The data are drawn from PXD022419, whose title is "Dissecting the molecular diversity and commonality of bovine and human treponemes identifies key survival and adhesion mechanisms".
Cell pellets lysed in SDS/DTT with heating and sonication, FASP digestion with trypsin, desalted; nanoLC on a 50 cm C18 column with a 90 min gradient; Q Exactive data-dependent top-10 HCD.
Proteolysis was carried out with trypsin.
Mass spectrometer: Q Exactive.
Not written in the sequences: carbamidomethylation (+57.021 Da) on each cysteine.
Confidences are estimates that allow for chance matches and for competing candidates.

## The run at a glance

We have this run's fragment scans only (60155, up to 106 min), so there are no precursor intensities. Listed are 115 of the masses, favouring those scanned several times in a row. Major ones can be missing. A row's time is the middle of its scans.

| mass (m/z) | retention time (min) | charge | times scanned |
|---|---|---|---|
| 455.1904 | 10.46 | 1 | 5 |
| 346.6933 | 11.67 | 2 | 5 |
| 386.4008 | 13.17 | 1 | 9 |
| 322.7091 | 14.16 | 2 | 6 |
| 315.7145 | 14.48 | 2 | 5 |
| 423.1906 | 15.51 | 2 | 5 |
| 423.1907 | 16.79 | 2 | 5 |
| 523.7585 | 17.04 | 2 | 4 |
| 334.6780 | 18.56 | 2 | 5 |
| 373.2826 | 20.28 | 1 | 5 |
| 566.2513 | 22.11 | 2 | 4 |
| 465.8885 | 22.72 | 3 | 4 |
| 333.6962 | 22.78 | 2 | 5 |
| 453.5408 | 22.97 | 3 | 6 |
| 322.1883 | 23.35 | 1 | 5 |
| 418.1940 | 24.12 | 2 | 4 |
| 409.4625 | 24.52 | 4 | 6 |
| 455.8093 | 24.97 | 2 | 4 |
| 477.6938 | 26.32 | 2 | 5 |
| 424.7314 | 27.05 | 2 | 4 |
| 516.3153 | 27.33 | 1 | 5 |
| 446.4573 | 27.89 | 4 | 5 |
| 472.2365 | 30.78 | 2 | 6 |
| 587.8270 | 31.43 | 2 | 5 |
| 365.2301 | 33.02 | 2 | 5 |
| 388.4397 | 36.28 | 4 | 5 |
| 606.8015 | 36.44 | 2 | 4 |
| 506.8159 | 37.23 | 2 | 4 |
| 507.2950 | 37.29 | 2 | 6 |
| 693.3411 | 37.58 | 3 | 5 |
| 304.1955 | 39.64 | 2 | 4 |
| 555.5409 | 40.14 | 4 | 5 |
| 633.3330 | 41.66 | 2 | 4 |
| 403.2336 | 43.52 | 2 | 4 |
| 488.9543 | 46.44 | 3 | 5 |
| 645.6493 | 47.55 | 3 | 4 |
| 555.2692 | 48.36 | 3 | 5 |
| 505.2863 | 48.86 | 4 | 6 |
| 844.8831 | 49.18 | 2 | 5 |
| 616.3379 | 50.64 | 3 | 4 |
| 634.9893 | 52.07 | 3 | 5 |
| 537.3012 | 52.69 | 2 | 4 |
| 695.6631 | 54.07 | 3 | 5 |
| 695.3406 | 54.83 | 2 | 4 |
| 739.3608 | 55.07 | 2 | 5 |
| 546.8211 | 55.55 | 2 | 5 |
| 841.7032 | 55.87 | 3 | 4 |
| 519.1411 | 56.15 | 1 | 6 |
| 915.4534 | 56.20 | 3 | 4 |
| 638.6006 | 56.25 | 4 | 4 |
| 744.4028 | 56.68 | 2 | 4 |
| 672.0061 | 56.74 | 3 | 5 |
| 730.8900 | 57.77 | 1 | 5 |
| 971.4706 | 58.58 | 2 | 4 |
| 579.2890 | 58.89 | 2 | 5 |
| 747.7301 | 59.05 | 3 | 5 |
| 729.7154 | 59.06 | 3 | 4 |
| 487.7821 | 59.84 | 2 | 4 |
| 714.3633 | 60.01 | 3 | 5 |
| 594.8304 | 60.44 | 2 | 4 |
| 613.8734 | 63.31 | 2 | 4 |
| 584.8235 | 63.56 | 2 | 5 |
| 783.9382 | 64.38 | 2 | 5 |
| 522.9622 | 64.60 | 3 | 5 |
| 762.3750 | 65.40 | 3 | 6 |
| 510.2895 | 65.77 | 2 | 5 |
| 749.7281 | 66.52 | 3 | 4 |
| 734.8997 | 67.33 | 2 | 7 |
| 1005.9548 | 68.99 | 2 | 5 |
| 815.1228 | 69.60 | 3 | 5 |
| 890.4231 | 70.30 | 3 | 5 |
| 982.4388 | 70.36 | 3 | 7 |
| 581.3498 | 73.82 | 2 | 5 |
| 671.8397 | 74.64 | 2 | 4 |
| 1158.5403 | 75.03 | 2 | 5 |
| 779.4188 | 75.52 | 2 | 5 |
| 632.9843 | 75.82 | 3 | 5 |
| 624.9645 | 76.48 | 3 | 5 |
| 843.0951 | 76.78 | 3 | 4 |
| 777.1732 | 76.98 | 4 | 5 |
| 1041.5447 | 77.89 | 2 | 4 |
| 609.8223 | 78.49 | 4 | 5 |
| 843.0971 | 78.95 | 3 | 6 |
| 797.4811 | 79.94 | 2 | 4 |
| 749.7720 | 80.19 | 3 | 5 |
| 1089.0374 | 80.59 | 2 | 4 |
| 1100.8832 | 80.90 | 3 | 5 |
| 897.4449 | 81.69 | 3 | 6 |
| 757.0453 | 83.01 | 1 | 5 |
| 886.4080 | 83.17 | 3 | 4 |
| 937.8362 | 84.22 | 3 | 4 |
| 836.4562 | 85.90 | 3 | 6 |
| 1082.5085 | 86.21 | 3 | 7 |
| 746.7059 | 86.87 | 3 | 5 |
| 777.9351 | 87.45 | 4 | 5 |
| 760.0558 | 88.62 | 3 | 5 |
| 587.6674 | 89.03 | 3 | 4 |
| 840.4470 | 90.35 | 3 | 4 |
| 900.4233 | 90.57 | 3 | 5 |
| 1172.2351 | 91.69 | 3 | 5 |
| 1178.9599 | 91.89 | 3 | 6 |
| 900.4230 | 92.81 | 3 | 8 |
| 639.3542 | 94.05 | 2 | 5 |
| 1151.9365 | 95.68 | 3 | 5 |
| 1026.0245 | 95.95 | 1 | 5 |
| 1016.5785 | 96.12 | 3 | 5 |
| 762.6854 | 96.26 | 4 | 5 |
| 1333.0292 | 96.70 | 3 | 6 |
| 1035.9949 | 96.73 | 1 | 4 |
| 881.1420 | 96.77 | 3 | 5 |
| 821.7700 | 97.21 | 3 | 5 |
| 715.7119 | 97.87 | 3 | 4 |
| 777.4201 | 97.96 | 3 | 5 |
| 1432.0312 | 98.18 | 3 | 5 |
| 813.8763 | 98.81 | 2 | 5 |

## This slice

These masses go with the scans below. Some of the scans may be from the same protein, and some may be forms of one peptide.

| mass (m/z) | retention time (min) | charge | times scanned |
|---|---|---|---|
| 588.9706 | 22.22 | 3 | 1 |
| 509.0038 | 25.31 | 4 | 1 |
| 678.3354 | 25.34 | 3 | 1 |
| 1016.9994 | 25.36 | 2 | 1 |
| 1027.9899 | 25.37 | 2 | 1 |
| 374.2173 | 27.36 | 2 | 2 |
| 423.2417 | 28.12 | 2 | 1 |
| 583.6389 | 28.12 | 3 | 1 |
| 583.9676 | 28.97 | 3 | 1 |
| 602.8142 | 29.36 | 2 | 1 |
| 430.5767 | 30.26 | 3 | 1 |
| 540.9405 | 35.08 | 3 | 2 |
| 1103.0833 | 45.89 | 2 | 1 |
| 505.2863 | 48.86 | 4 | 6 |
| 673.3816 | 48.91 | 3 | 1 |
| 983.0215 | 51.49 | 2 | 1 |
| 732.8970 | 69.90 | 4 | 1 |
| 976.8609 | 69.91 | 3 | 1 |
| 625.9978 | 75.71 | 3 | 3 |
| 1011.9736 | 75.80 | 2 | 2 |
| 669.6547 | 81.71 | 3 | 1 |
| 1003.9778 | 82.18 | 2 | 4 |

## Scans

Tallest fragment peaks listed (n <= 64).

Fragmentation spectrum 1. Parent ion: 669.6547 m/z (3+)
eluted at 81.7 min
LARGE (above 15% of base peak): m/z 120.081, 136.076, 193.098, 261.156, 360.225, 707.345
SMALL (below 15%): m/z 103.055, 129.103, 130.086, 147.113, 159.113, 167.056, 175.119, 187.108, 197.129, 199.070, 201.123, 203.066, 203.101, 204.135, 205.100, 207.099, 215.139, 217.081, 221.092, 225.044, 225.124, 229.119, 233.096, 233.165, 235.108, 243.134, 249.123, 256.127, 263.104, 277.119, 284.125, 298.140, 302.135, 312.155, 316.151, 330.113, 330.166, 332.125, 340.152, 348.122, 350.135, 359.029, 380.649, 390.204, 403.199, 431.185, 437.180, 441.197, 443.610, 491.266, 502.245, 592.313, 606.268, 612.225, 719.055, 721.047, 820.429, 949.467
Call: GYFDSVELFELDTMVGGK
Est. probability: 0.99
Competing matches: none found
Protein: Urocanate reductase (FUT82_06015, A0AAE6ISU1, Treponema phagedenis)
What each peak is:
* 147.113 = y_1
* 204.135 = y_2
* 261.156 = y_3
* 360.225 = y_4
* 491.266 = y_5
* 592.313 = y_6
* 707.345 = y_7
* 820.429 = y_8
* 949.467 = y_9
* 221.092 = b_2
* 129.103 = y_1-H2O
* 130.086 = y_1-NH3
* 187.108 = y_2-NH3
* 193.098 = a_2
* 199.070 = DT-H2O internal
* 201.123 = VE-CO internal
* 203.066 = DS internal
* 205.100 = TM-CO internal
* 215.139 = EL-CO internal
* 217.081 = DT internal
* 225.124 = EL-H2O internal
* 229.119 = VE internal
* 233.096 = TM internal
* 235.108 = FD-CO internal
* 243.134 = EL internal
* 249.123 = FE-CO internal
* 263.104 = FD internal
* 277.119 = FE internal
* 284.125 = DSV-H2O internal
* 298.140 = SVE-H2O internal
* 302.135 = DSV internal
* 312.155 = LDT-H2O internal
* 316.151 = SVE internal
* 330.113 = DTM-H2O internal
* 330.166 = LDT internal
* 332.125 = FDS-H2O internal
* 348.122 = DTM internal
* 350.135 = FDS internal
* 390.204 = ELF internal
* 120.081 = imm. F
* 136.076 = imm. Y

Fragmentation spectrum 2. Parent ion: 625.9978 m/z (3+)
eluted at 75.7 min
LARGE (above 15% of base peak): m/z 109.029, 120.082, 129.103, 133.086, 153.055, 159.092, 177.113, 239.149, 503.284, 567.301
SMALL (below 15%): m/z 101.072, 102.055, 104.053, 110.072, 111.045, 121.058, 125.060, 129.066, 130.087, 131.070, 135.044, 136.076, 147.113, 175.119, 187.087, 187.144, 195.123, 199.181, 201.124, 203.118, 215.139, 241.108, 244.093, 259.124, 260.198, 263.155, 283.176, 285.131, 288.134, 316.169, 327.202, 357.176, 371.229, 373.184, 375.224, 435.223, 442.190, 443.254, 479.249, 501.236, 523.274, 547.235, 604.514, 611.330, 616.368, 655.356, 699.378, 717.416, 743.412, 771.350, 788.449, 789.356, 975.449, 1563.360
Call: N(deam)SKESLEWLATIGADLK
Est. probability: 0.95
Competing matches: none found
Protein: Urocanate reductase (FUT82_06015, A0AAE6ISU1, Treponema phagedenis)
What each peak is:
* 147.113 = y_1
* 260.198 = y_2
* 375.224 = y_3
* 503.284 = y_5
* 616.368 = y_6
* 717.416 = y_7
* 788.449 = y_8
* 547.235 = b_5
* 789.356 = b_7
* 975.449 = b_8
* 129.103 = y_1-H2O
* 130.087 = y_1-NH3
* 442.190 = b_4-H2O
* 771.350 = b_7-H2O
* 244.093 = GAD internal
* 357.176 = IGAD internal
* 102.055 = imm. E
* 159.092 = imm. W

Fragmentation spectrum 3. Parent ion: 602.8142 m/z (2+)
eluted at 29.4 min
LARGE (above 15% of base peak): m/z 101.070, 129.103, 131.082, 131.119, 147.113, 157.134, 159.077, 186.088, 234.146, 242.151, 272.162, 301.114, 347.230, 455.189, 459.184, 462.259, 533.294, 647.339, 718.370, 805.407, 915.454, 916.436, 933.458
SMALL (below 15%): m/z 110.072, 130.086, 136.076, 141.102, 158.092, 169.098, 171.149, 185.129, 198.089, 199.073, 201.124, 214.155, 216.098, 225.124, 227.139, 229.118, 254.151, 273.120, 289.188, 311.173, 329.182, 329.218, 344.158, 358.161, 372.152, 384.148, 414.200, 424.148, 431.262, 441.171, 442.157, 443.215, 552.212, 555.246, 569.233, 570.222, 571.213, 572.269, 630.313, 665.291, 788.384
Call: SALQSANADLSK
Est. probability: 0.99
Competing matches: none found
Protein: Urocanate reductase (FUT82_06015, A0AAE6ISU1, Treponema phagedenis)
What each peak is:
* 147.113 = y_1
* 234.146 = y_2
* 347.230 = y_3
* 462.259 = y_4
* 533.294 = y_5
* 647.339 = y_6
* 718.370 = y_7
* 805.407 = y_8
* 933.458 = y_9
* 159.077 = b_2
* 272.162 = b_3
* 129.103 = y_1-H2O
* 130.086 = y_1-NH3
* 329.218 = y_3-H2O
* 630.313 = y_6-NH3
* 788.384 = y_8-NH3
* 915.454 = y_9-H2O
* 916.436 = y_9-NH3
* 254.151 = b_3-H2O
* 131.082 = a_2
* 157.134 = AL-CO internal
* 158.092 = AN-CO internal
* 185.129 = AL internal
* 186.088 = AN internal
* 198.089 = QS-H2O internal
* 201.124 = LS internal
* 214.155 = LQ-CO internal
* 216.098 = QS internal
* 229.118 = DL internal
* 242.151 = LQ internal
* 273.120 = SAN internal
* 301.114 = NAD internal
* 311.173 = LQS-H2O internal
* 329.182 = LQS internal
* 344.158 = SANA internal
* 372.152 = ANAD internal
* 414.200 = NADL internal
* 101.070 = imm. Q

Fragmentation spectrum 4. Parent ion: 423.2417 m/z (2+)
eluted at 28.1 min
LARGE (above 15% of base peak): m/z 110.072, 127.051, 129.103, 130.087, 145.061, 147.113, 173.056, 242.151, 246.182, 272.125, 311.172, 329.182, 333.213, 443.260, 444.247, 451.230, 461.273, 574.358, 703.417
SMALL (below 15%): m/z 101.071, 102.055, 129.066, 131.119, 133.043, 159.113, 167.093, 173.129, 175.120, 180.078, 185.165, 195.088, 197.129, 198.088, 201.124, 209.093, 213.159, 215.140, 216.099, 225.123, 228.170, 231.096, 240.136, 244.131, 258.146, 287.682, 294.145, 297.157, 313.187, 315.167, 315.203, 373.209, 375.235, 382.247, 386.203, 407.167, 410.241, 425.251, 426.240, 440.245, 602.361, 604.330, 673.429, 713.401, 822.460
Call: DGVIQSVK
Est. probability: 0.99
Competing matches: none found
Protein: Urocanate reductase (FUT82_06015, A0AAE6ISU1, Treponema phagedenis)
What each peak is:
* 147.113 = y_1
* 246.182 = y_2
* 333.213 = y_3
* 461.273 = y_4
* 574.358 = y_5
* 287.682 = y_5++
* 673.429 = y_6
* 173.056 = b_2
* 272.125 = b_3
* 129.103 = y_1-H2O
* 130.087 = y_1-NH3
* 228.170 = y_2-H2O
* 315.203 = y_3-H2O
* 443.260 = y_4-H2O
* 444.247 = y_4-NH3
* 145.061 = a_2
* 244.131 = a_3
* 185.165 = VI-CO internal
* 198.088 = QS-H2O internal
* 213.159 = VI internal
* 216.099 = QS internal
* 242.151 = IQ internal
* 297.157 = QSV-H2O internal
* 311.172 = IQS-H2O internal
* 315.167 = QSV internal
* 329.182 = IQS internal
* 101.071 = imm. Q

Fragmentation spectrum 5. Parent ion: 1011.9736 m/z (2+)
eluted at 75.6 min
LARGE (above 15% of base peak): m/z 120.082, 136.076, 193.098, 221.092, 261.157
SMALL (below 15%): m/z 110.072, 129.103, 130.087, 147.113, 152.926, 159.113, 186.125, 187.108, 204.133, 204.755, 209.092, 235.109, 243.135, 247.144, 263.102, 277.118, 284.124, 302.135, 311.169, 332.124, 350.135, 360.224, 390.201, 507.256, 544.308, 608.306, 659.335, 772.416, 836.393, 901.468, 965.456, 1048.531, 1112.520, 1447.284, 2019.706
Against scan 1, this peptide measures about 15.99 Da heavier. Recurring here: scan 1's b_2, y_1, y_2, y_3 and y_4. Moved by the same mass: that scan's y_5 to 507.256, y_6 to 608.306, y_9 to 965.456.
Call: GYFDSVELFELDTM(ox)VGGK
Est. probability: 0.99
Competing matches: none found
Protein: Urocanate reductase (FUT82_06015, A0AAE6ISU1, Treponema phagedenis)
What each peak is:
* 147.113 = y_1
* 204.133 = y_2
* 261.157 = y_3
* 360.224 = y_4
* 507.256 = y_5
* 608.306 = y_6
* 965.456 = y_9
* 1112.520 = y_10
* 221.092 = b_2
* 129.103 = y_1-H2O
* 130.087 = y_1-NH3
* 186.125 = y_2-H2O
* 187.108 = y_2-NH3
* 544.308 = y_6-CH4SO
* 659.335 = y_7-CH4SO
* 772.416 = y_8-CH4SO
* 1048.531 = y_10-CH4SO
* 193.098 = a_2
* 243.135 = EL internal
* 263.102 = FD internal
* 277.118 = FE internal
* 284.124 = DSV-H2O internal
* 302.135 = DSV internal
* 332.124 = FDS-H2O internal
* 350.135 = FDS internal
* 390.201 = ELF internal
* 120.082 = imm. F
* 136.076 = imm. Y

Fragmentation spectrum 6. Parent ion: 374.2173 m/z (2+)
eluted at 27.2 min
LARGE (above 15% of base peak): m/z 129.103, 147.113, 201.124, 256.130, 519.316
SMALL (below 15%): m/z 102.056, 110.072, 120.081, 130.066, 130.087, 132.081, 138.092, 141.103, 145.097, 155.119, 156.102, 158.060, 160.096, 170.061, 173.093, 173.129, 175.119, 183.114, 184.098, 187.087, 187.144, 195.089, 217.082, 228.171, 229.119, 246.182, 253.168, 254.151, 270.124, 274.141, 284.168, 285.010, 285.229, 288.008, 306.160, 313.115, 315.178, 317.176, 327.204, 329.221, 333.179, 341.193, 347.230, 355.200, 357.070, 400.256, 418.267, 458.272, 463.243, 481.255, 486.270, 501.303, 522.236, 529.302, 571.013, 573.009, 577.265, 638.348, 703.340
Call: DLTATVK
Est. probability: 0.85
Competing matches: none found
Protein: Urocanate reductase (FUT82_06015, A0AAE6ISU1, Treponema phagedenis)
What each peak is:
* 147.113 = y_1
* 246.182 = y_2
* 347.230 = y_3
* 418.267 = y_4
* 519.316 = y_5
* 229.119 = b_2
* 129.103 = y_1-H2O
* 130.087 = y_1-NH3
* 228.171 = y_2-H2O
* 329.221 = y_3-H2O
* 400.256 = y_4-H2O
* 501.303 = y_5-H2O
* 201.124 = a_2
* 145.097 = TA-CO internal
* 173.093 = TA internal
* 256.130 = TAT-H2O internal
* 274.141 = TAT internal

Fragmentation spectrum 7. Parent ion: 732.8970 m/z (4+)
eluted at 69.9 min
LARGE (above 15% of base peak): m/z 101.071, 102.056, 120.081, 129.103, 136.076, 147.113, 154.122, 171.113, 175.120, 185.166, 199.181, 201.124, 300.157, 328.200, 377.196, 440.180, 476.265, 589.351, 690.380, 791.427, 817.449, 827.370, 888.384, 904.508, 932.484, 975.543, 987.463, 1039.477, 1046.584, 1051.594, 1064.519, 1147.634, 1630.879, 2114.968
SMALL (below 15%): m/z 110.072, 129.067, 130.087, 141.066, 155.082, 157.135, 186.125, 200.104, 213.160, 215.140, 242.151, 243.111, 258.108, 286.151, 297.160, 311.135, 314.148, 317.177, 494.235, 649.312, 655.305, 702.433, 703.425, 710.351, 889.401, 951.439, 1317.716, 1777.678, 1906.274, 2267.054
Call: EAQELTTDVVVIGAGGAGLTAAITAASEGKK
Est. probability: 0.90
Competing matches: none found
Protein: Urocanate reductase (FUT82_06015, A0AAE6ISU1, Treponema phagedenis)
What each peak is:
* 147.113 = y_1
* 690.380 = y_7
* 791.427 = y_8
* 904.508 = y_9
* 975.543 = y_10
* 1046.584 = y_11
* 1147.634 = y_12
* 1630.879 = y_19
* 888.384 = b_8
* 987.463 = b_9
* 129.103 = y_1-H2O
* 130.087 = y_1-NH3
* 311.135 = b_3-H2O
* 440.180 = b_4-H2O
* 102.056 = a_1
* 242.151 = IGA internal
* 243.111 = GAGG internal
* 101.071 = imm. Q
Apparently also in the isolation window: KIEYDFENNIDDIIVMAR/3 at m/z 733.37, with y_1 175.120, y_3 377.196, y_4 476.265, y_5 589.351, y_6 702.433, y_8 932.484, b_8 1039.477

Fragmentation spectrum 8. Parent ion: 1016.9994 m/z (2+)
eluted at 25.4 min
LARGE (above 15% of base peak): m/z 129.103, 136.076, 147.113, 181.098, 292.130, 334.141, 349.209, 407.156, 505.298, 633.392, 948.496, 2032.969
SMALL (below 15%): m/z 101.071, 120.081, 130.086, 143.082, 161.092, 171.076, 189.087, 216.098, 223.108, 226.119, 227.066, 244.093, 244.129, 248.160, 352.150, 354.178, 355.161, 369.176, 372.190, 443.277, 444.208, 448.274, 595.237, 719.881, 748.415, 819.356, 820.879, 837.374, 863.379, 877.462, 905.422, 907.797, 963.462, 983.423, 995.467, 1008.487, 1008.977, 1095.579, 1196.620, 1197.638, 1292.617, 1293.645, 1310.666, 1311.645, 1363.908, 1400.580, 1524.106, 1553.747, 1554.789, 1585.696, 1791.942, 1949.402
Call: TSYQDKNTFAEDKGVTTK
Est. probability: 0.99
Competing matches: none found
Protein: Urocanate reductase (FUT82_06015, A0AAE6ISU1, Treponema phagedenis)
What each peak is:
* 147.113 = y_1
* 248.160 = y_2
* 349.209 = y_3
* 448.274 = y_4
* 505.298 = y_5
* 633.392 = y_6
* 748.415 = y_7
* 877.462 = y_8
* 948.496 = y_9
* 1095.579 = y_10
* 1196.620 = y_11
* 1310.666 = y_12
* 719.881 = y_13++
* 189.087 = b_2
* 352.150 = b_3
* 595.237 = b_5
* 837.374 = b_7
* 1400.580 = b_12
* 1585.696 = b_14
* 129.103 = y_1-H2O
* 130.086 = y_1-NH3
* 1293.645 = y_12-NH3
* 171.076 = b_2-H2O
* 334.141 = b_3-H2O
* 819.356 = b_7-H2O
* 161.092 = a_2
* 1008.487 = precursor-NH3++
* 216.098 = NT internal
* 244.093 = QD internal
* 244.129 = DK internal
* 292.130 = YQ internal
* 372.190 = QDK internal
* 407.156 = YQD internal
* 444.208 = AEDK internal
* 101.071 = imm. Q
* 120.081 = imm. F
* 136.076 = imm. Y

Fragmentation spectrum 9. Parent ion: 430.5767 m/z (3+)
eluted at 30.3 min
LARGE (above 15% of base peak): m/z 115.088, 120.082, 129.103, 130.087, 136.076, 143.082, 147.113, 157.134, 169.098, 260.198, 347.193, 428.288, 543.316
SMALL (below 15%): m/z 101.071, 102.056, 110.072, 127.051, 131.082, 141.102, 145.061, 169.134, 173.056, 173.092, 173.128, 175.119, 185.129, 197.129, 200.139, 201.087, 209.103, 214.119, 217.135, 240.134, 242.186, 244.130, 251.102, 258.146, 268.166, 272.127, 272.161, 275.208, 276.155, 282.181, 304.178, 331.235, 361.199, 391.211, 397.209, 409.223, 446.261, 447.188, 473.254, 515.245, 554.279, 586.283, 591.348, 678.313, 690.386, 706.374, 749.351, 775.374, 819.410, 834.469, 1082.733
Call: IAAAEKDYPALK
Est. probability: 0.99
Competing matches: none found
Protein: Urocanate reductase (FUT82_06015, A0AAE6ISU1, Treponema phagedenis)
What each peak is:
* 147.113 = y_1
* 260.198 = y_2
* 331.235 = y_3
* 428.288 = y_4
* 591.348 = y_5
* 706.374 = y_6
* 834.469 = y_7
* 185.129 = b_2
* 129.103 = y_1-H2O
* 130.087 = y_1-NH3
* 242.186 = y_2-H2O
* 409.223 = y_7-NH3++
* 473.254 = y_8-H2O++
* 157.134 = a_2
* 214.119 = AAA internal
* 272.127 = AAE internal
* 282.181 = PAL internal
* 447.188 = DYPA internal
* 102.056 = imm. E
* 136.076 = imm. Y

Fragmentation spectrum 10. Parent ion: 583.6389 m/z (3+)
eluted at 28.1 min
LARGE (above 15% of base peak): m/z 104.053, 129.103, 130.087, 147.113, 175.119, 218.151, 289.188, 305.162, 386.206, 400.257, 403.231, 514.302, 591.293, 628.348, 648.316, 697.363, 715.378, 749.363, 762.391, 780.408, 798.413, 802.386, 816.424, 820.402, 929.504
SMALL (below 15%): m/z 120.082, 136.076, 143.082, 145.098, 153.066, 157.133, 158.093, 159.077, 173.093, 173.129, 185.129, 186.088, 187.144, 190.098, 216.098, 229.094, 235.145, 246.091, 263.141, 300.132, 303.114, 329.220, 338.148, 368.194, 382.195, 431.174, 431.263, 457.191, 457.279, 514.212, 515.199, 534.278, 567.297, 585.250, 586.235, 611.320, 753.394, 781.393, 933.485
Call: KSIAGGNSTLATGGMNAAK
Est. probability: 0.99
Competing matches: none found
Protein: Urocanate reductase (FUT82_06015, A0AAE6ISU1, Treponema phagedenis)
What each peak is:
* 147.113 = y_1
* 218.151 = y_2
* 289.188 = y_3
* 145.098 = y_3++
* 403.231 = y_4
* 534.278 = y_5
* 591.293 = y_6
* 648.316 = y_7
* 749.363 = y_8
* 820.402 = y_9
* 933.485 = y_10
* 329.220 = b_3
* 400.257 = b_4
* 457.279 = b_5
* 514.302 = b_6
* 628.348 = b_7
* 715.378 = b_8
* 816.424 = b_9
* 929.504 = b_10
* 129.103 = y_1-H2O
* 130.087 = y_1-NH3
* 386.206 = y_4-NH3
* 802.386 = y_9-H2O
* 611.320 = b_7-NH3
* 697.363 = b_8-H2O
* 798.413 = b_9-H2O
* 143.082 = AA internal
* 157.133 = IA-CO internal
* 158.093 = NA-CO internal
* 159.077 = TG internal
* 173.093 = AT internal
* 185.129 = IA internal
* 186.088 = NA internal
* 216.098 = TGG internal
* 229.094 = GGN internal
* 246.091 = MN internal
* 300.132 = AGGN internal
* 303.114 = GMN internal
* 104.053 = imm. M

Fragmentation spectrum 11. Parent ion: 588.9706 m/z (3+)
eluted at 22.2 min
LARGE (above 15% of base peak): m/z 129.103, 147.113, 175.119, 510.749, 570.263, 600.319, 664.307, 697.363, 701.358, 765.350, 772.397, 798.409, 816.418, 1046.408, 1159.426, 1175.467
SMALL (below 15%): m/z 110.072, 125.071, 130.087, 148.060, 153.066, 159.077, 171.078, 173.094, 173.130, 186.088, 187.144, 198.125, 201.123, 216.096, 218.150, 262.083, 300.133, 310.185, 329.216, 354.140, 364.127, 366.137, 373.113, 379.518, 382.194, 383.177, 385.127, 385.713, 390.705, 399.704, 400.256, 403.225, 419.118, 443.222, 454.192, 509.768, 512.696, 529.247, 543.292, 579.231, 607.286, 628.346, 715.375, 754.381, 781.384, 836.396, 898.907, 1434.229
Against scan 10, this peptide measures about 16.00 Da heavier. Shared peaks include scan 10's b_3, b_4, b_7, b_8, b_9, y_1, y_2 and y_4. Shifted by that mass: that scan's y_6 to 607.286, y_7 to 664.307, y_8 to 765.350, y_9 to 836.396.
Call: KSIAGGNSTLATGGM(ox)NAAK
Est. probability: 0.99
Competing matches: none found
Protein: Urocanate reductase (FUT82_06015, A0AAE6ISU1, Treponema phagedenis)
What each peak is:
* 147.113 = y_1
* 218.150 = y_2
* 403.225 = y_4
* 607.286 = y_6
* 664.307 = y_7
* 765.350 = y_8
* 383.177 = y_8++
* 836.396 = y_9
* 329.216 = b_3
* 400.256 = b_4
* 628.346 = b_7
* 715.375 = b_8
* 816.418 = b_9
* 129.103 = y_1-H2O
* 130.087 = y_1-NH3
* 201.123 = y_2-NH3
* 543.292 = y_6-CH4SO
* 701.358 = y_8-CH4SO
* 772.397 = y_9-CH4SO
* 198.125 = b_2-H2O
* 697.363 = b_8-H2O
* 798.409 = b_9-H2O
* 399.704 = b_9-H2O++
* 186.088 = AGG internal
* 216.096 = TGG internal
* 262.083 = GGM(ox) internal

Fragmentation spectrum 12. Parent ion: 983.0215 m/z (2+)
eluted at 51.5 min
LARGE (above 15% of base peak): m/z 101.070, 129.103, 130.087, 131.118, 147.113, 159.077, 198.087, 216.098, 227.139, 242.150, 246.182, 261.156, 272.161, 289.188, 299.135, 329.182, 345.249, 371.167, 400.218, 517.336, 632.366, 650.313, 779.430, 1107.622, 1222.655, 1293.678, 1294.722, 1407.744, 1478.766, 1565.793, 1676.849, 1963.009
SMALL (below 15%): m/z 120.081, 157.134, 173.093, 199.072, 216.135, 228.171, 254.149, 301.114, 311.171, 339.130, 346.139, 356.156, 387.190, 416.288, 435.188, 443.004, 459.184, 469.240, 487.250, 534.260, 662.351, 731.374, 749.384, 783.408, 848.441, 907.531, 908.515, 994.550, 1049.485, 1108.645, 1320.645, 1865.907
Against scan 3, the neutral mass is about 760.41 Da heavier. The peaks in common include scan 3's b_2, b_3 and y_1. Moved by the same mass: that scan's y_2 to 994.550 (y_9 here), y_3 to 1107.622 (y_10 here), y_4 to 1222.655 (y_11 here), y_6 to 1407.744 (y_13 here), y_7 to 1478.766 (y_14 here).
Call: SALQSANADLSKFDTAVVK
Est. probability: 0.99
Competing matches: none found
Protein: Urocanate reductase (FUT82_06015, A0AAE6ISU1, Treponema phagedenis)
What each peak is:
* 147.113 = y_1
* 246.182 = y_2
* 345.249 = y_3
* 416.288 = y_4
* 517.336 = y_5
* 632.366 = y_6
* 779.430 = y_7
* 907.531 = y_8
* 994.550 = y_9
* 1107.622 = y_10
* 1222.655 = y_11
* 1407.744 = y_13
* 1478.766 = y_14
* 1565.793 = y_15
* 783.408 = y_15++
* 159.077 = b_2
* 272.161 = b_3
* 400.218 = b_4
* 487.250 = b_5
* 129.103 = y_1-H2O
* 130.087 = y_1-NH3
* 228.171 = y_2-H2O
* 731.374 = y_14-NH3++
* 1676.849 = y_16-NH3
* 254.149 = b_3-H2O
* 469.240 = b_5-H2O
* 173.093 = TA internal
* 198.087 = QS-H2O internal
* 216.098 = QS internal
* 216.135 = SK internal
* 242.150 = LQ internal
* 301.114 = NAD internal
* 311.171 = LQS-H2O internal
* 329.182 = LQS internal
* 435.188 = FDTA internal
* 101.070 = imm. Q
* 120.081 = imm. F

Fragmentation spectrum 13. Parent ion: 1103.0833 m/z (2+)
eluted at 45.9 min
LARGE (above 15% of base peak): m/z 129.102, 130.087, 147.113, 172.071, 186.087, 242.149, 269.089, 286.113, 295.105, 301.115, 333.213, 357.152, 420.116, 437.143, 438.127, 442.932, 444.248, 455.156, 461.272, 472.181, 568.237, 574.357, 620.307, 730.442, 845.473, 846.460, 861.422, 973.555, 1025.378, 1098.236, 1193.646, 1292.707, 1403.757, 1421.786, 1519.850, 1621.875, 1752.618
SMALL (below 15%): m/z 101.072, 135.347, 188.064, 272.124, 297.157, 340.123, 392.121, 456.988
Against scan 4, the neutral mass is about 1359.68 Da heavier. Shared peaks include that scan's y_1, y_3, y_4 and y_5.
Call: GNNADITVQVGYKDGVIQSVK
Est. probability: 0.99
Competing matches: none found
Protein: Urocanate reductase (FUT82_06015, A0AAE6ISU1, Treponema phagedenis)
What each peak is:
* 147.113 = y_1
* 333.213 = y_3
* 461.272 = y_4
* 574.357 = y_5
* 730.442 = y_7
* 845.473 = y_8
* 973.555 = y_9
* 1193.646 = y_11
* 1292.707 = y_12
* 1519.850 = y_14
* 172.071 = b_2
* 286.113 = b_3
* 357.152 = b_4
* 472.181 = b_5
* 129.102 = y_1-H2O
* 130.087 = y_1-NH3
* 444.248 = y_4-NH3
* 1403.757 = y_13-NH3
* 269.089 = b_3-NH3
* 340.123 = b_4-NH3
* 455.156 = b_5-NH3
* 568.237 = b_6-NH3
* 186.087 = NA internal
* 242.149 = IQ internal
* 272.124 = DGV internal
* 301.115 = NAD internal
* 101.072 = imm. Q

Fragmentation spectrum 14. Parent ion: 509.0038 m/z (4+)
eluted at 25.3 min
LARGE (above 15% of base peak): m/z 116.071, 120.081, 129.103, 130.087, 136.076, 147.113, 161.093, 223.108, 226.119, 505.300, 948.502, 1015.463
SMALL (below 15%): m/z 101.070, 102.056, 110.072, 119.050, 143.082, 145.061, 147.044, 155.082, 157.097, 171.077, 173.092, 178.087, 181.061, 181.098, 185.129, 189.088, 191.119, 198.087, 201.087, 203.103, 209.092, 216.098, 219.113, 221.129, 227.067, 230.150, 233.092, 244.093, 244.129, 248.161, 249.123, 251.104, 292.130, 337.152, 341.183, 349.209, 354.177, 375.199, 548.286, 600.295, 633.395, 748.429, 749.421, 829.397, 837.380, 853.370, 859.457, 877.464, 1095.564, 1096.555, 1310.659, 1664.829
Same neutral mass as scan 8, at another charge and at about the same time. The peaks in common include that scan's y_3, y_5, y_6, y_7, y_8, y_9, y_10 and y_12.
Call: TSYQDKNTFAEDKGVTTK
Est. probability: 0.99
Competing matches: none found
Protein: Urocanate reductase (FUT82_06015, A0AAE6ISU1, Treponema phagedenis)
What each peak is:
* 147.113 = y_1
* 248.161 = y_2
* 349.209 = y_3
* 505.300 = y_5
* 633.395 = y_6
* 748.429 = y_7
* 877.464 = y_8
* 948.502 = y_9
* 1095.564 = y_10
* 548.286 = y_10++
* 1310.659 = y_12
* 189.088 = b_2
* 837.380 = b_7
* 129.103 = y_1-H2O
* 130.087 = y_1-NH3
* 230.150 = y_2-H2O
* 116.071 = y_2-NH3++
* 859.457 = y_8-H2O
* 1664.829 = y_15-NH3
* 171.077 = b_2-H2O
* 161.093 = a_2
* 157.097 = GV internal
* 173.092 = AE-CO internal
* 191.119 = FA-CO internal
* 198.087 = NT-H2O internal
* 201.087 = AE internal
* 203.103 = TT internal
* 216.098 = NT internal
* 219.113 = FA internal
* 221.129 = TF-CO internal
* 223.108 = SY-CO internal
* 233.092 = SY-H2O internal
* 244.093 = QD internal
* 244.129 = DK internal
* 249.123 = TF internal
* 251.104 = SY internal
* 292.130 = YQ internal
* 101.070 = imm. Q
* 102.056 = imm. E
* 120.081 = imm. F
* 136.076 = imm. Y

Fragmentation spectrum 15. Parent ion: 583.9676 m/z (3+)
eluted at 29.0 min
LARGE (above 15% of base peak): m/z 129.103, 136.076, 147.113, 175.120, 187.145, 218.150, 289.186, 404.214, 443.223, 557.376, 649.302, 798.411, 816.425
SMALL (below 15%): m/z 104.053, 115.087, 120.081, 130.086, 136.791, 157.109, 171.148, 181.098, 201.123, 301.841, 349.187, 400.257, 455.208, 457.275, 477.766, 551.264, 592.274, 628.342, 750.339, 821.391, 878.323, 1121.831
Relative to scan 10, this peptide measures about 0.99 Da heavier. The peaks in common include that scan's b_4, b_5, b_7, b_9, y_1, y_2 and y_3. Shifted by that mass: scan 10's y_4 to 404.214, y_6 to 592.274, y_7 to 649.302, y_8 to 750.339, y_9 to 821.391.
Call: KSIAGGNSTLATGGMN(deam)AAK
Est. probability: 0.99
Competing matches: none found
Protein: Urocanate reductase (FUT82_06015, A0AAE6ISU1, Treponema phagedenis)
What each peak is:
* 147.113 = y_1
* 218.150 = y_2
* 289.186 = y_3
* 404.214 = y_4
* 592.274 = y_6
* 649.302 = y_7
* 750.339 = y_8
* 821.391 = y_9
* 400.257 = b_4
* 457.275 = b_5
* 628.342 = b_7
* 816.425 = b_9
* 129.103 = y_1-H2O
* 130.086 = y_1-NH3
* 201.123 = y_2-NH3
* 349.187 = b_8-H2O++
* 798.411 = b_9-H2O
* 104.053 = imm. M

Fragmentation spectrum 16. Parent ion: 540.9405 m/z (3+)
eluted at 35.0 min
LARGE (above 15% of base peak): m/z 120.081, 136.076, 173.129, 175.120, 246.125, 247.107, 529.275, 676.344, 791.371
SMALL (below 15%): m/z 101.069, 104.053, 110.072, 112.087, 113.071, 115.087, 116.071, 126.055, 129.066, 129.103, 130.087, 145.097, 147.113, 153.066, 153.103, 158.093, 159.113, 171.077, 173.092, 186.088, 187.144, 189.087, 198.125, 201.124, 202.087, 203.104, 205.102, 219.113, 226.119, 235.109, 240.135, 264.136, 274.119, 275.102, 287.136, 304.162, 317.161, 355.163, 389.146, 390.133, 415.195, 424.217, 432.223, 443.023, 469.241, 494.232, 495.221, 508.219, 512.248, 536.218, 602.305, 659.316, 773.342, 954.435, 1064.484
Relative to scan 10, the neutral mass is about 128.10 Da lighter. Shared peaks include scan 10's y_1 and y_3++. Shifted by that mass: that scan's b_3 to 201.124 (b_2 here).
Call: SIAGGNSTLATGGMNAAK
Est. probability: 0.60
Competing matches: none found
Protein: Urocanate reductase (FUT82_06015, A0AAE6ISU1, Treponema phagedenis), if the peptide is right
What each peak is:
* 147.113 = y_1
* 145.097 = y_3++
* 201.124 = b_2
* 129.103 = y_1-H2O
* 130.087 = y_1-NH3
* 173.129 = a_2
* 104.053 = imm. M
Apparently also in the isolation window: QYDFPQER/2 at m/z 541.75, with y_1 175.120, y_2 304.162, y_3 432.223, y_4 529.275, y_5 676.344, y_6 791.371, y_7 954.435

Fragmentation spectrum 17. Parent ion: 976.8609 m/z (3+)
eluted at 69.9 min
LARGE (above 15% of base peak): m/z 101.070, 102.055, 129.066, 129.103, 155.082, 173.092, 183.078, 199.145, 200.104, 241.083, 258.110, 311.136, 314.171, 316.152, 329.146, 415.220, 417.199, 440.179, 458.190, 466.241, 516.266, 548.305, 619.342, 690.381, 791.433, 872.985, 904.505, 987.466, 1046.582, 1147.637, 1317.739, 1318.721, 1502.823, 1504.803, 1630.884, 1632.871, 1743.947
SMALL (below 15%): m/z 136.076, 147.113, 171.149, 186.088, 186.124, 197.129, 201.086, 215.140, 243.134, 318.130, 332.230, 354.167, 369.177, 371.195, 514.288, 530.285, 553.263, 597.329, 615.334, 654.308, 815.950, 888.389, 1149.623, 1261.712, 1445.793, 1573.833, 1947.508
The same neutral mass as scan 7, in a different charge state and at about the same time. Recurring here: that scan's b_9, y_1, y_7, y_8, y_9, y_11, y_12 and y_19.
Call: EAQELTTDVVVIGAGGAGLTAAITAASEGKK
Est. probability: 0.99
Competing matches: none found
Protein: Urocanate reductase (FUT82_06015, A0AAE6ISU1, Treponema phagedenis)
What each peak is:
* 147.113 = y_1
* 332.230 = y_3
* 548.305 = y_5
* 619.342 = y_6
* 690.381 = y_7
* 791.433 = y_8
* 904.505 = y_9
* 1046.582 = y_11
* 1147.637 = y_12
* 1317.739 = y_14
* 1445.793 = y_16
* 1502.823 = y_17
* 1630.884 = y_19
* 815.950 = y_19++
* 1743.947 = y_20
* 201.086 = b_2
* 329.146 = b_3
* 458.190 = b_4
* 888.389 = b_8
* 987.466 = b_9
* 129.103 = y_1-H2O
* 183.078 = b_2-H2O
* 311.136 = b_3-H2O
* 440.179 = b_4-H2O
* 553.263 = b_5-H2O
* 654.308 = b_6-H2O
* 102.055 = a_1
* 173.092 = a_2
* 129.066 = GA internal
* 171.149 = VV-CO internal
* 186.088 = GAG internal
* 186.124 = GK internal
* 197.129 = LT-H2O internal
* 199.145 = VV internal
* 200.104 = AQ internal
* 215.140 = LT internal
* 243.134 = EL internal
* 258.110 = QE internal
* 314.171 = DVV internal
* 316.152 = TDV internal
* 318.130 = TTD internal
* 371.195 = QEL internal
* 415.220 = TDVV internal
* 417.199 = TTDV internal
* 101.070 = imm. Q

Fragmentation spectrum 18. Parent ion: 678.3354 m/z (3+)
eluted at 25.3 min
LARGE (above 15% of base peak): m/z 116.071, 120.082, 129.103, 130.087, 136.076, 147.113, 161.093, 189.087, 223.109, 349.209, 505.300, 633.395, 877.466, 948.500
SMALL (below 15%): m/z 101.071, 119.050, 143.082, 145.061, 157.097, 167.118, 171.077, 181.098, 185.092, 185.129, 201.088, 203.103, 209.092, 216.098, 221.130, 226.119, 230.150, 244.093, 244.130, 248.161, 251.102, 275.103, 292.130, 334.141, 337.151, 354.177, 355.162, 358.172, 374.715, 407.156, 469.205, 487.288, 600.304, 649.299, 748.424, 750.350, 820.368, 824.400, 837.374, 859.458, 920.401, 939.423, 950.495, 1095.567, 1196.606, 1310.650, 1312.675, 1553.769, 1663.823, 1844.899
Same neutral mass as scan 8, in a different charge state and at about the same time. Shared peaks include that scan's y_5, y_6, y_7, y_8, y_9, y_10, y_11 and y_12.
Call: TSYQDKNTFAEDKGVTTK
Est. probability: 0.99
Competing matches: none found
Protein: Urocanate reductase (FUT82_06015, A0AAE6ISU1, Treponema phagedenis)
What each peak is:
* 147.113 = y_1
* 248.161 = y_2
* 349.209 = y_3
* 505.300 = y_5
* 633.395 = y_6
* 748.424 = y_7
* 374.715 = y_7++
* 877.466 = y_8
* 948.500 = y_9
* 1095.567 = y_10
* 1196.606 = y_11
* 1310.650 = y_12
* 1553.769 = y_14
* 1844.899 = y_16
* 189.087 = b_2
* 837.374 = b_7
* 129.103 = y_1-H2O
* 130.087 = y_1-NH3
* 230.150 = y_2-H2O
* 116.071 = y_2-NH3++
* 487.288 = y_5-H2O
* 859.458 = y_8-H2O
* 1663.823 = y_15-H2O
* 171.077 = b_2-H2O
* 334.141 = b_3-H2O
* 920.401 = b_8-H2O
* 161.093 = a_2
* 157.097 = GV internal
* 185.092 = TT-H2O internal
* 201.088 = AE internal
* 203.103 = TT internal
* 216.098 = NT internal
* 223.109 = SY-CO internal
* 244.093 = QD internal
* 244.130 = DK internal
* 251.102 = SY internal
* 292.130 = YQ internal
* 358.172 = DKN internal
* 407.156 = YQD internal
* 101.071 = imm. Q
* 120.082 = imm. F
* 136.076 = imm. Y

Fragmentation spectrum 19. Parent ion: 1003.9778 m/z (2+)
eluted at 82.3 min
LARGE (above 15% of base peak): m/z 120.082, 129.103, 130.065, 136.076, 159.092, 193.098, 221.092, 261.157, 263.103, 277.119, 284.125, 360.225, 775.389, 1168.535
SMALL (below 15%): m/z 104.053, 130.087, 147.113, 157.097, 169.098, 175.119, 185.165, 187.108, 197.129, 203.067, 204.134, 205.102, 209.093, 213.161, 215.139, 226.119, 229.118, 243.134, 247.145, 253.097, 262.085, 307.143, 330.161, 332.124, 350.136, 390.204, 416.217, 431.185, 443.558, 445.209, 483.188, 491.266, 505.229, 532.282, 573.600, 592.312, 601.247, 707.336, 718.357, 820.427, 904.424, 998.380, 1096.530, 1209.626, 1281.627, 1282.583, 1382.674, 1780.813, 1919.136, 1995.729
The same neutral mass as scan 1, in a different charge state. Shared peaks include that scan's y_1, y_2, y_3, y_4, y_5, y_6, y_7 and y_8.
Call: GYFDSVELFELDTMVGGK
Est. probability: 0.99
Competing matches: none found
Protein: Urocanate reductase (FUT82_06015, A0AAE6ISU1, Treponema phagedenis)
What each peak is:
* 147.113 = y_1
* 204.134 = y_2
* 261.157 = y_3
* 360.225 = y_4
* 491.266 = y_5
* 592.312 = y_6
* 707.336 = y_7
* 820.427 = y_8
* 1096.530 = y_10
* 1209.626 = y_11
* 221.092 = b_2
* 483.188 = b_4
* 129.103 = y_1-H2O
* 130.087 = y_1-NH3
* 187.108 = y_2-NH3
* 193.098 = a_2
* 157.097 = VG internal
* 203.067 = DS internal
* 215.139 = EL-CO internal
* 229.118 = VE internal
* 243.134 = EL internal
* 263.103 = FD internal
* 277.119 = FE internal
* 332.124 = FDS-H2O internal
* 350.136 = FDS internal
* 390.204 = ELF internal
* 505.229 = FELD internal
* 104.053 = imm. M
* 120.082 = imm. F
* 136.076 = imm. Y

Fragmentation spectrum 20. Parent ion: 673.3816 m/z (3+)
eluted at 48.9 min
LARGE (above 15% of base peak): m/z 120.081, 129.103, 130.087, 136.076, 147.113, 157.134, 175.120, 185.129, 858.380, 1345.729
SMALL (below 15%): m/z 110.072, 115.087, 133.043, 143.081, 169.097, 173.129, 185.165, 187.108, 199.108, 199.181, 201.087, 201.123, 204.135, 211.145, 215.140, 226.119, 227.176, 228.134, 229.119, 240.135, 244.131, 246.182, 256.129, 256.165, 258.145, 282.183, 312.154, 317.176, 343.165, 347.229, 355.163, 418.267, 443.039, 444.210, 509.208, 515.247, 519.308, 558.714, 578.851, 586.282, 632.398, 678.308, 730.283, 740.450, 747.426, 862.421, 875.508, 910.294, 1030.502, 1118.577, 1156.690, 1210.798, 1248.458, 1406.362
Relative to scan 9, this peptide measures about 728.41 Da heavier. The peaks in common include that scan's b_2 and y_1. Moved by the same mass: that scan's y_4 to 1156.690 (y_11 here).
Call: IAAAEKDYPALKDLTATVK
Est. probability: 0.99
Competing matches: none found
Protein: Urocanate reductase (FUT82_06015, A0AAE6ISU1, Treponema phagedenis)
What each peak is:
* 147.113 = y_1
* 246.182 = y_2
* 347.229 = y_3
* 418.267 = y_4
* 519.308 = y_5
* 632.398 = y_6
* 747.426 = y_7
* 875.508 = y_8
* 1156.690 = y_11
* 578.851 = y_11++
* 185.129 = b_2
* 256.165 = b_3
* 862.421 = b_8
* 129.103 = y_1-H2O
* 130.087 = y_1-NH3
* 201.123 = y_4-NH3++
* 157.134 = a_2
* 282.183 = PAL internal
* 444.210 = AEKD internal
* 136.076 = imm. Y

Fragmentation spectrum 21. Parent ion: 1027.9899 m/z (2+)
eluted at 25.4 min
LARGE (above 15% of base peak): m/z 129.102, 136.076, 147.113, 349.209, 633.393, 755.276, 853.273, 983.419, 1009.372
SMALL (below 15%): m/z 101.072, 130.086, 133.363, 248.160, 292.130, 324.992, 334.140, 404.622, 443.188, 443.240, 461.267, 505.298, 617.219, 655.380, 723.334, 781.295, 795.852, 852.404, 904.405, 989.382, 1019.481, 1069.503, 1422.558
Call: TSYQDKNTFAEDKGVTTK plus a sodium ion in place of a proton (+21.982 Da), site not determined
Est. probability: 0.40
Competing matches: none found
Protein: Urocanate reductase (FUT82_06015, A0AAE6ISU1, Treponema phagedenis), if the peptide is right
What each peak is:
* 147.113 = y_1
* 248.160 = y_2
* 349.209 = y_3
* 505.298 = y_5
* 633.393 = y_6
* 852.404 = y_15++
* 617.219 = b_5
* 1422.558 = b_12
* 904.405 = b_16++
* 129.102 = y_1-H2O
* 130.086 = y_1-NH3
* 334.140 = b_3-H2O
* 1019.481 = precursor-NH3++
* 101.072 = imm. Q
* 136.076 = imm. Y

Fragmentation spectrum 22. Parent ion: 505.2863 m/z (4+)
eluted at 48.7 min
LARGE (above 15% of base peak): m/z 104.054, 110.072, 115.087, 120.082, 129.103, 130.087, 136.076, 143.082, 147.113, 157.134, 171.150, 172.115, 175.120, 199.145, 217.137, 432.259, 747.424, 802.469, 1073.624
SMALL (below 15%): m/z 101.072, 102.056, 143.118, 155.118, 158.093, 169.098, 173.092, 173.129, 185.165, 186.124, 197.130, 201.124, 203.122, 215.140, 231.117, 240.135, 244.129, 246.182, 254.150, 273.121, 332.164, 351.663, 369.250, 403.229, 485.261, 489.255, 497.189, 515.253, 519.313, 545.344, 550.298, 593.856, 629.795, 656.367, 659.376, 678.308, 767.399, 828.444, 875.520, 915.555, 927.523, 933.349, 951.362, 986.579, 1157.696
The same neutral mass as scan 20, at another charge and at about the same time. Recurring here: scan 20's y_1, y_2, y_5, y_7 and y_8.
Call: IAAAEKDYPALKDLTATVK
Est. probability: 0.90
Competing matches: none found
Protein: Urocanate reductase (FUT82_06015, A0AAE6ISU1, Treponema phagedenis)
What each peak is:
* 147.113 = y_1
* 246.182 = y_2
* 519.313 = y_5
* 747.424 = y_7
* 875.520 = y_8
* 129.103 = y_1-H2O
* 130.087 = y_1-NH3
* 201.124 = y_4-NH3++
* 157.134 = a_2
* 102.056 = imm. E
* 136.076 = imm. Y

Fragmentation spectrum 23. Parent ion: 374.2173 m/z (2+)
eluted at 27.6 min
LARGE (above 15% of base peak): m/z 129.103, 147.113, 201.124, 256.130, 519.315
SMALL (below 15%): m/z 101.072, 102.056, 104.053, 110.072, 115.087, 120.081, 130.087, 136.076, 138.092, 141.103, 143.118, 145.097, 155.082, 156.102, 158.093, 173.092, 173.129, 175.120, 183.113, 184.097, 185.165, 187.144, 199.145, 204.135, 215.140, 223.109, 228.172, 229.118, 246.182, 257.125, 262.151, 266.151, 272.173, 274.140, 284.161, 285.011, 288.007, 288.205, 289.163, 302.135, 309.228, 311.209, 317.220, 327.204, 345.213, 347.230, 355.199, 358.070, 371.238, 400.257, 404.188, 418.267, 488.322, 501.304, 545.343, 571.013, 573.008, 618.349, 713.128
Same precursor as scan 6 and at about the same time. Recurring here: that scan's b_2, y_1, y_2, y_3, y_4 and y_5.
Call: DLTATVK
Est. probability: 0.85
Competing matches: none found
Protein: Urocanate reductase (FUT82_06015, A0AAE6ISU1, Treponema phagedenis)
What each peak is:
* 147.113 = y_1
* 246.182 = y_2
* 347.230 = y_3
* 418.267 = y_4
* 519.315 = y_5
* 229.118 = b_2
* 129.103 = y_1-H2O
* 130.087 = y_1-NH3
* 228.172 = y_2-H2O
* 400.257 = y_4-H2O
* 501.304 = y_5-H2O
* 201.124 = a_2
* 145.097 = TA-CO internal
* 155.082 = TA-H2O internal
* 173.092 = TA internal
* 187.144 = LT-CO internal
* 215.140 = LT internal
* 256.130 = TAT-H2O internal
* 274.140 = TAT internal

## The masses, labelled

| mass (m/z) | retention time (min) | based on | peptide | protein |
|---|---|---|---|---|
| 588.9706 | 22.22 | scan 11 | KSIAGGNSTLATGGM(ox)NAAK | Urocanate reductase (A0AAE6ISU1) |
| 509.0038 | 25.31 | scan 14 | TSYQDKNTFAEDKGVTTK | Urocanate reductase (A0AAE6ISU1) |
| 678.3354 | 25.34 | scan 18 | TSYQDKNTFAEDKGVTTK | Urocanate reductase (A0AAE6ISU1) |
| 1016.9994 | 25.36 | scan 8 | TSYQDKNTFAEDKGVTTK | Urocanate reductase (A0AAE6ISU1) |
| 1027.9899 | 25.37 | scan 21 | TSYQDKNTFAEDKGVTTK with a sodium ion in place of a proton (+21.982 Da); the site is not settled (only a guess) | Urocanate reductase (A0AAE6ISU1), if the peptide is right |
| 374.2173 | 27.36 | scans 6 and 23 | DLTATVK | Urocanate reductase (A0AAE6ISU1) |
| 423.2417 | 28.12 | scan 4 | DGVIQSVK | Urocanate reductase (A0AAE6ISU1) |
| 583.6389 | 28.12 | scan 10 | KSIAGGNSTLATGGMNAAK | Urocanate reductase (A0AAE6ISU1) |
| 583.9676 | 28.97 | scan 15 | KSIAGGNSTLATGGMN(deam)AAK | Urocanate reductase (A0AAE6ISU1) |
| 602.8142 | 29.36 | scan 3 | SALQSANADLSK | Urocanate reductase (A0AAE6ISU1) |
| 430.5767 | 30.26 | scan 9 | IAAAEKDYPALK | Urocanate reductase (A0AAE6ISU1) |
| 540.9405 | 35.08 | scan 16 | SIAGGNSTLATGGMNAAK (uncertain) | Urocanate reductase (A0AAE6ISU1), if the peptide is right |
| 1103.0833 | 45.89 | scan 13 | GNNADITVQVGYKDGVIQSVK | Urocanate reductase (A0AAE6ISU1) |
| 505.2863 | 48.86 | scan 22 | IAAAEKDYPALKDLTATVK | Urocanate reductase (A0AAE6ISU1) |
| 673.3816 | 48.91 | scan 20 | IAAAEKDYPALKDLTATVK | Urocanate reductase (A0AAE6ISU1) |
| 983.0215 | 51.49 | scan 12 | SALQSANADLSKFDTAVVK | Urocanate reductase (A0AAE6ISU1) |
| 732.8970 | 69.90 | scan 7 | EAQELTTDVVVIGAGGAGLTAAITAASEGKK | Urocanate reductase (A0AAE6ISU1) |
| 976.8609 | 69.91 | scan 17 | EAQELTTDVVVIGAGGAGLTAAITAASEGKK | Urocanate reductase (A0AAE6ISU1) |
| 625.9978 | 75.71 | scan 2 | N(deam)SKESLEWLATIGADLK | Urocanate reductase (A0AAE6ISU1) |
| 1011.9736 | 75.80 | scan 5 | GYFDSVELFELDTM(ox)VGGK | Urocanate reductase (A0AAE6ISU1) |
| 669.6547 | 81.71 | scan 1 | GYFDSVELFELDTMVGGK | Urocanate reductase (A0AAE6ISU1) |
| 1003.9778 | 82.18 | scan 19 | GYFDSVELFELDTMVGGK | Urocanate reductase (A0AAE6ISU1) |

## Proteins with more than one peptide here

- Scans 1, 2, 3, 4, 5, 6, 7, 8, 9, 10, 11, 12, 13, 14, 15, 17, 18, 19, 20, 22 and 23: 12 peptides of Urocanate reductase (FUT82_06015, A0AAE6ISU1, Treponema phagedenis). These scans cover residues 35-55, 104-122, 126-156, 163-218, 230-247 and 261-277 of its 613 residues. Scans 16 and 21 may belong here too.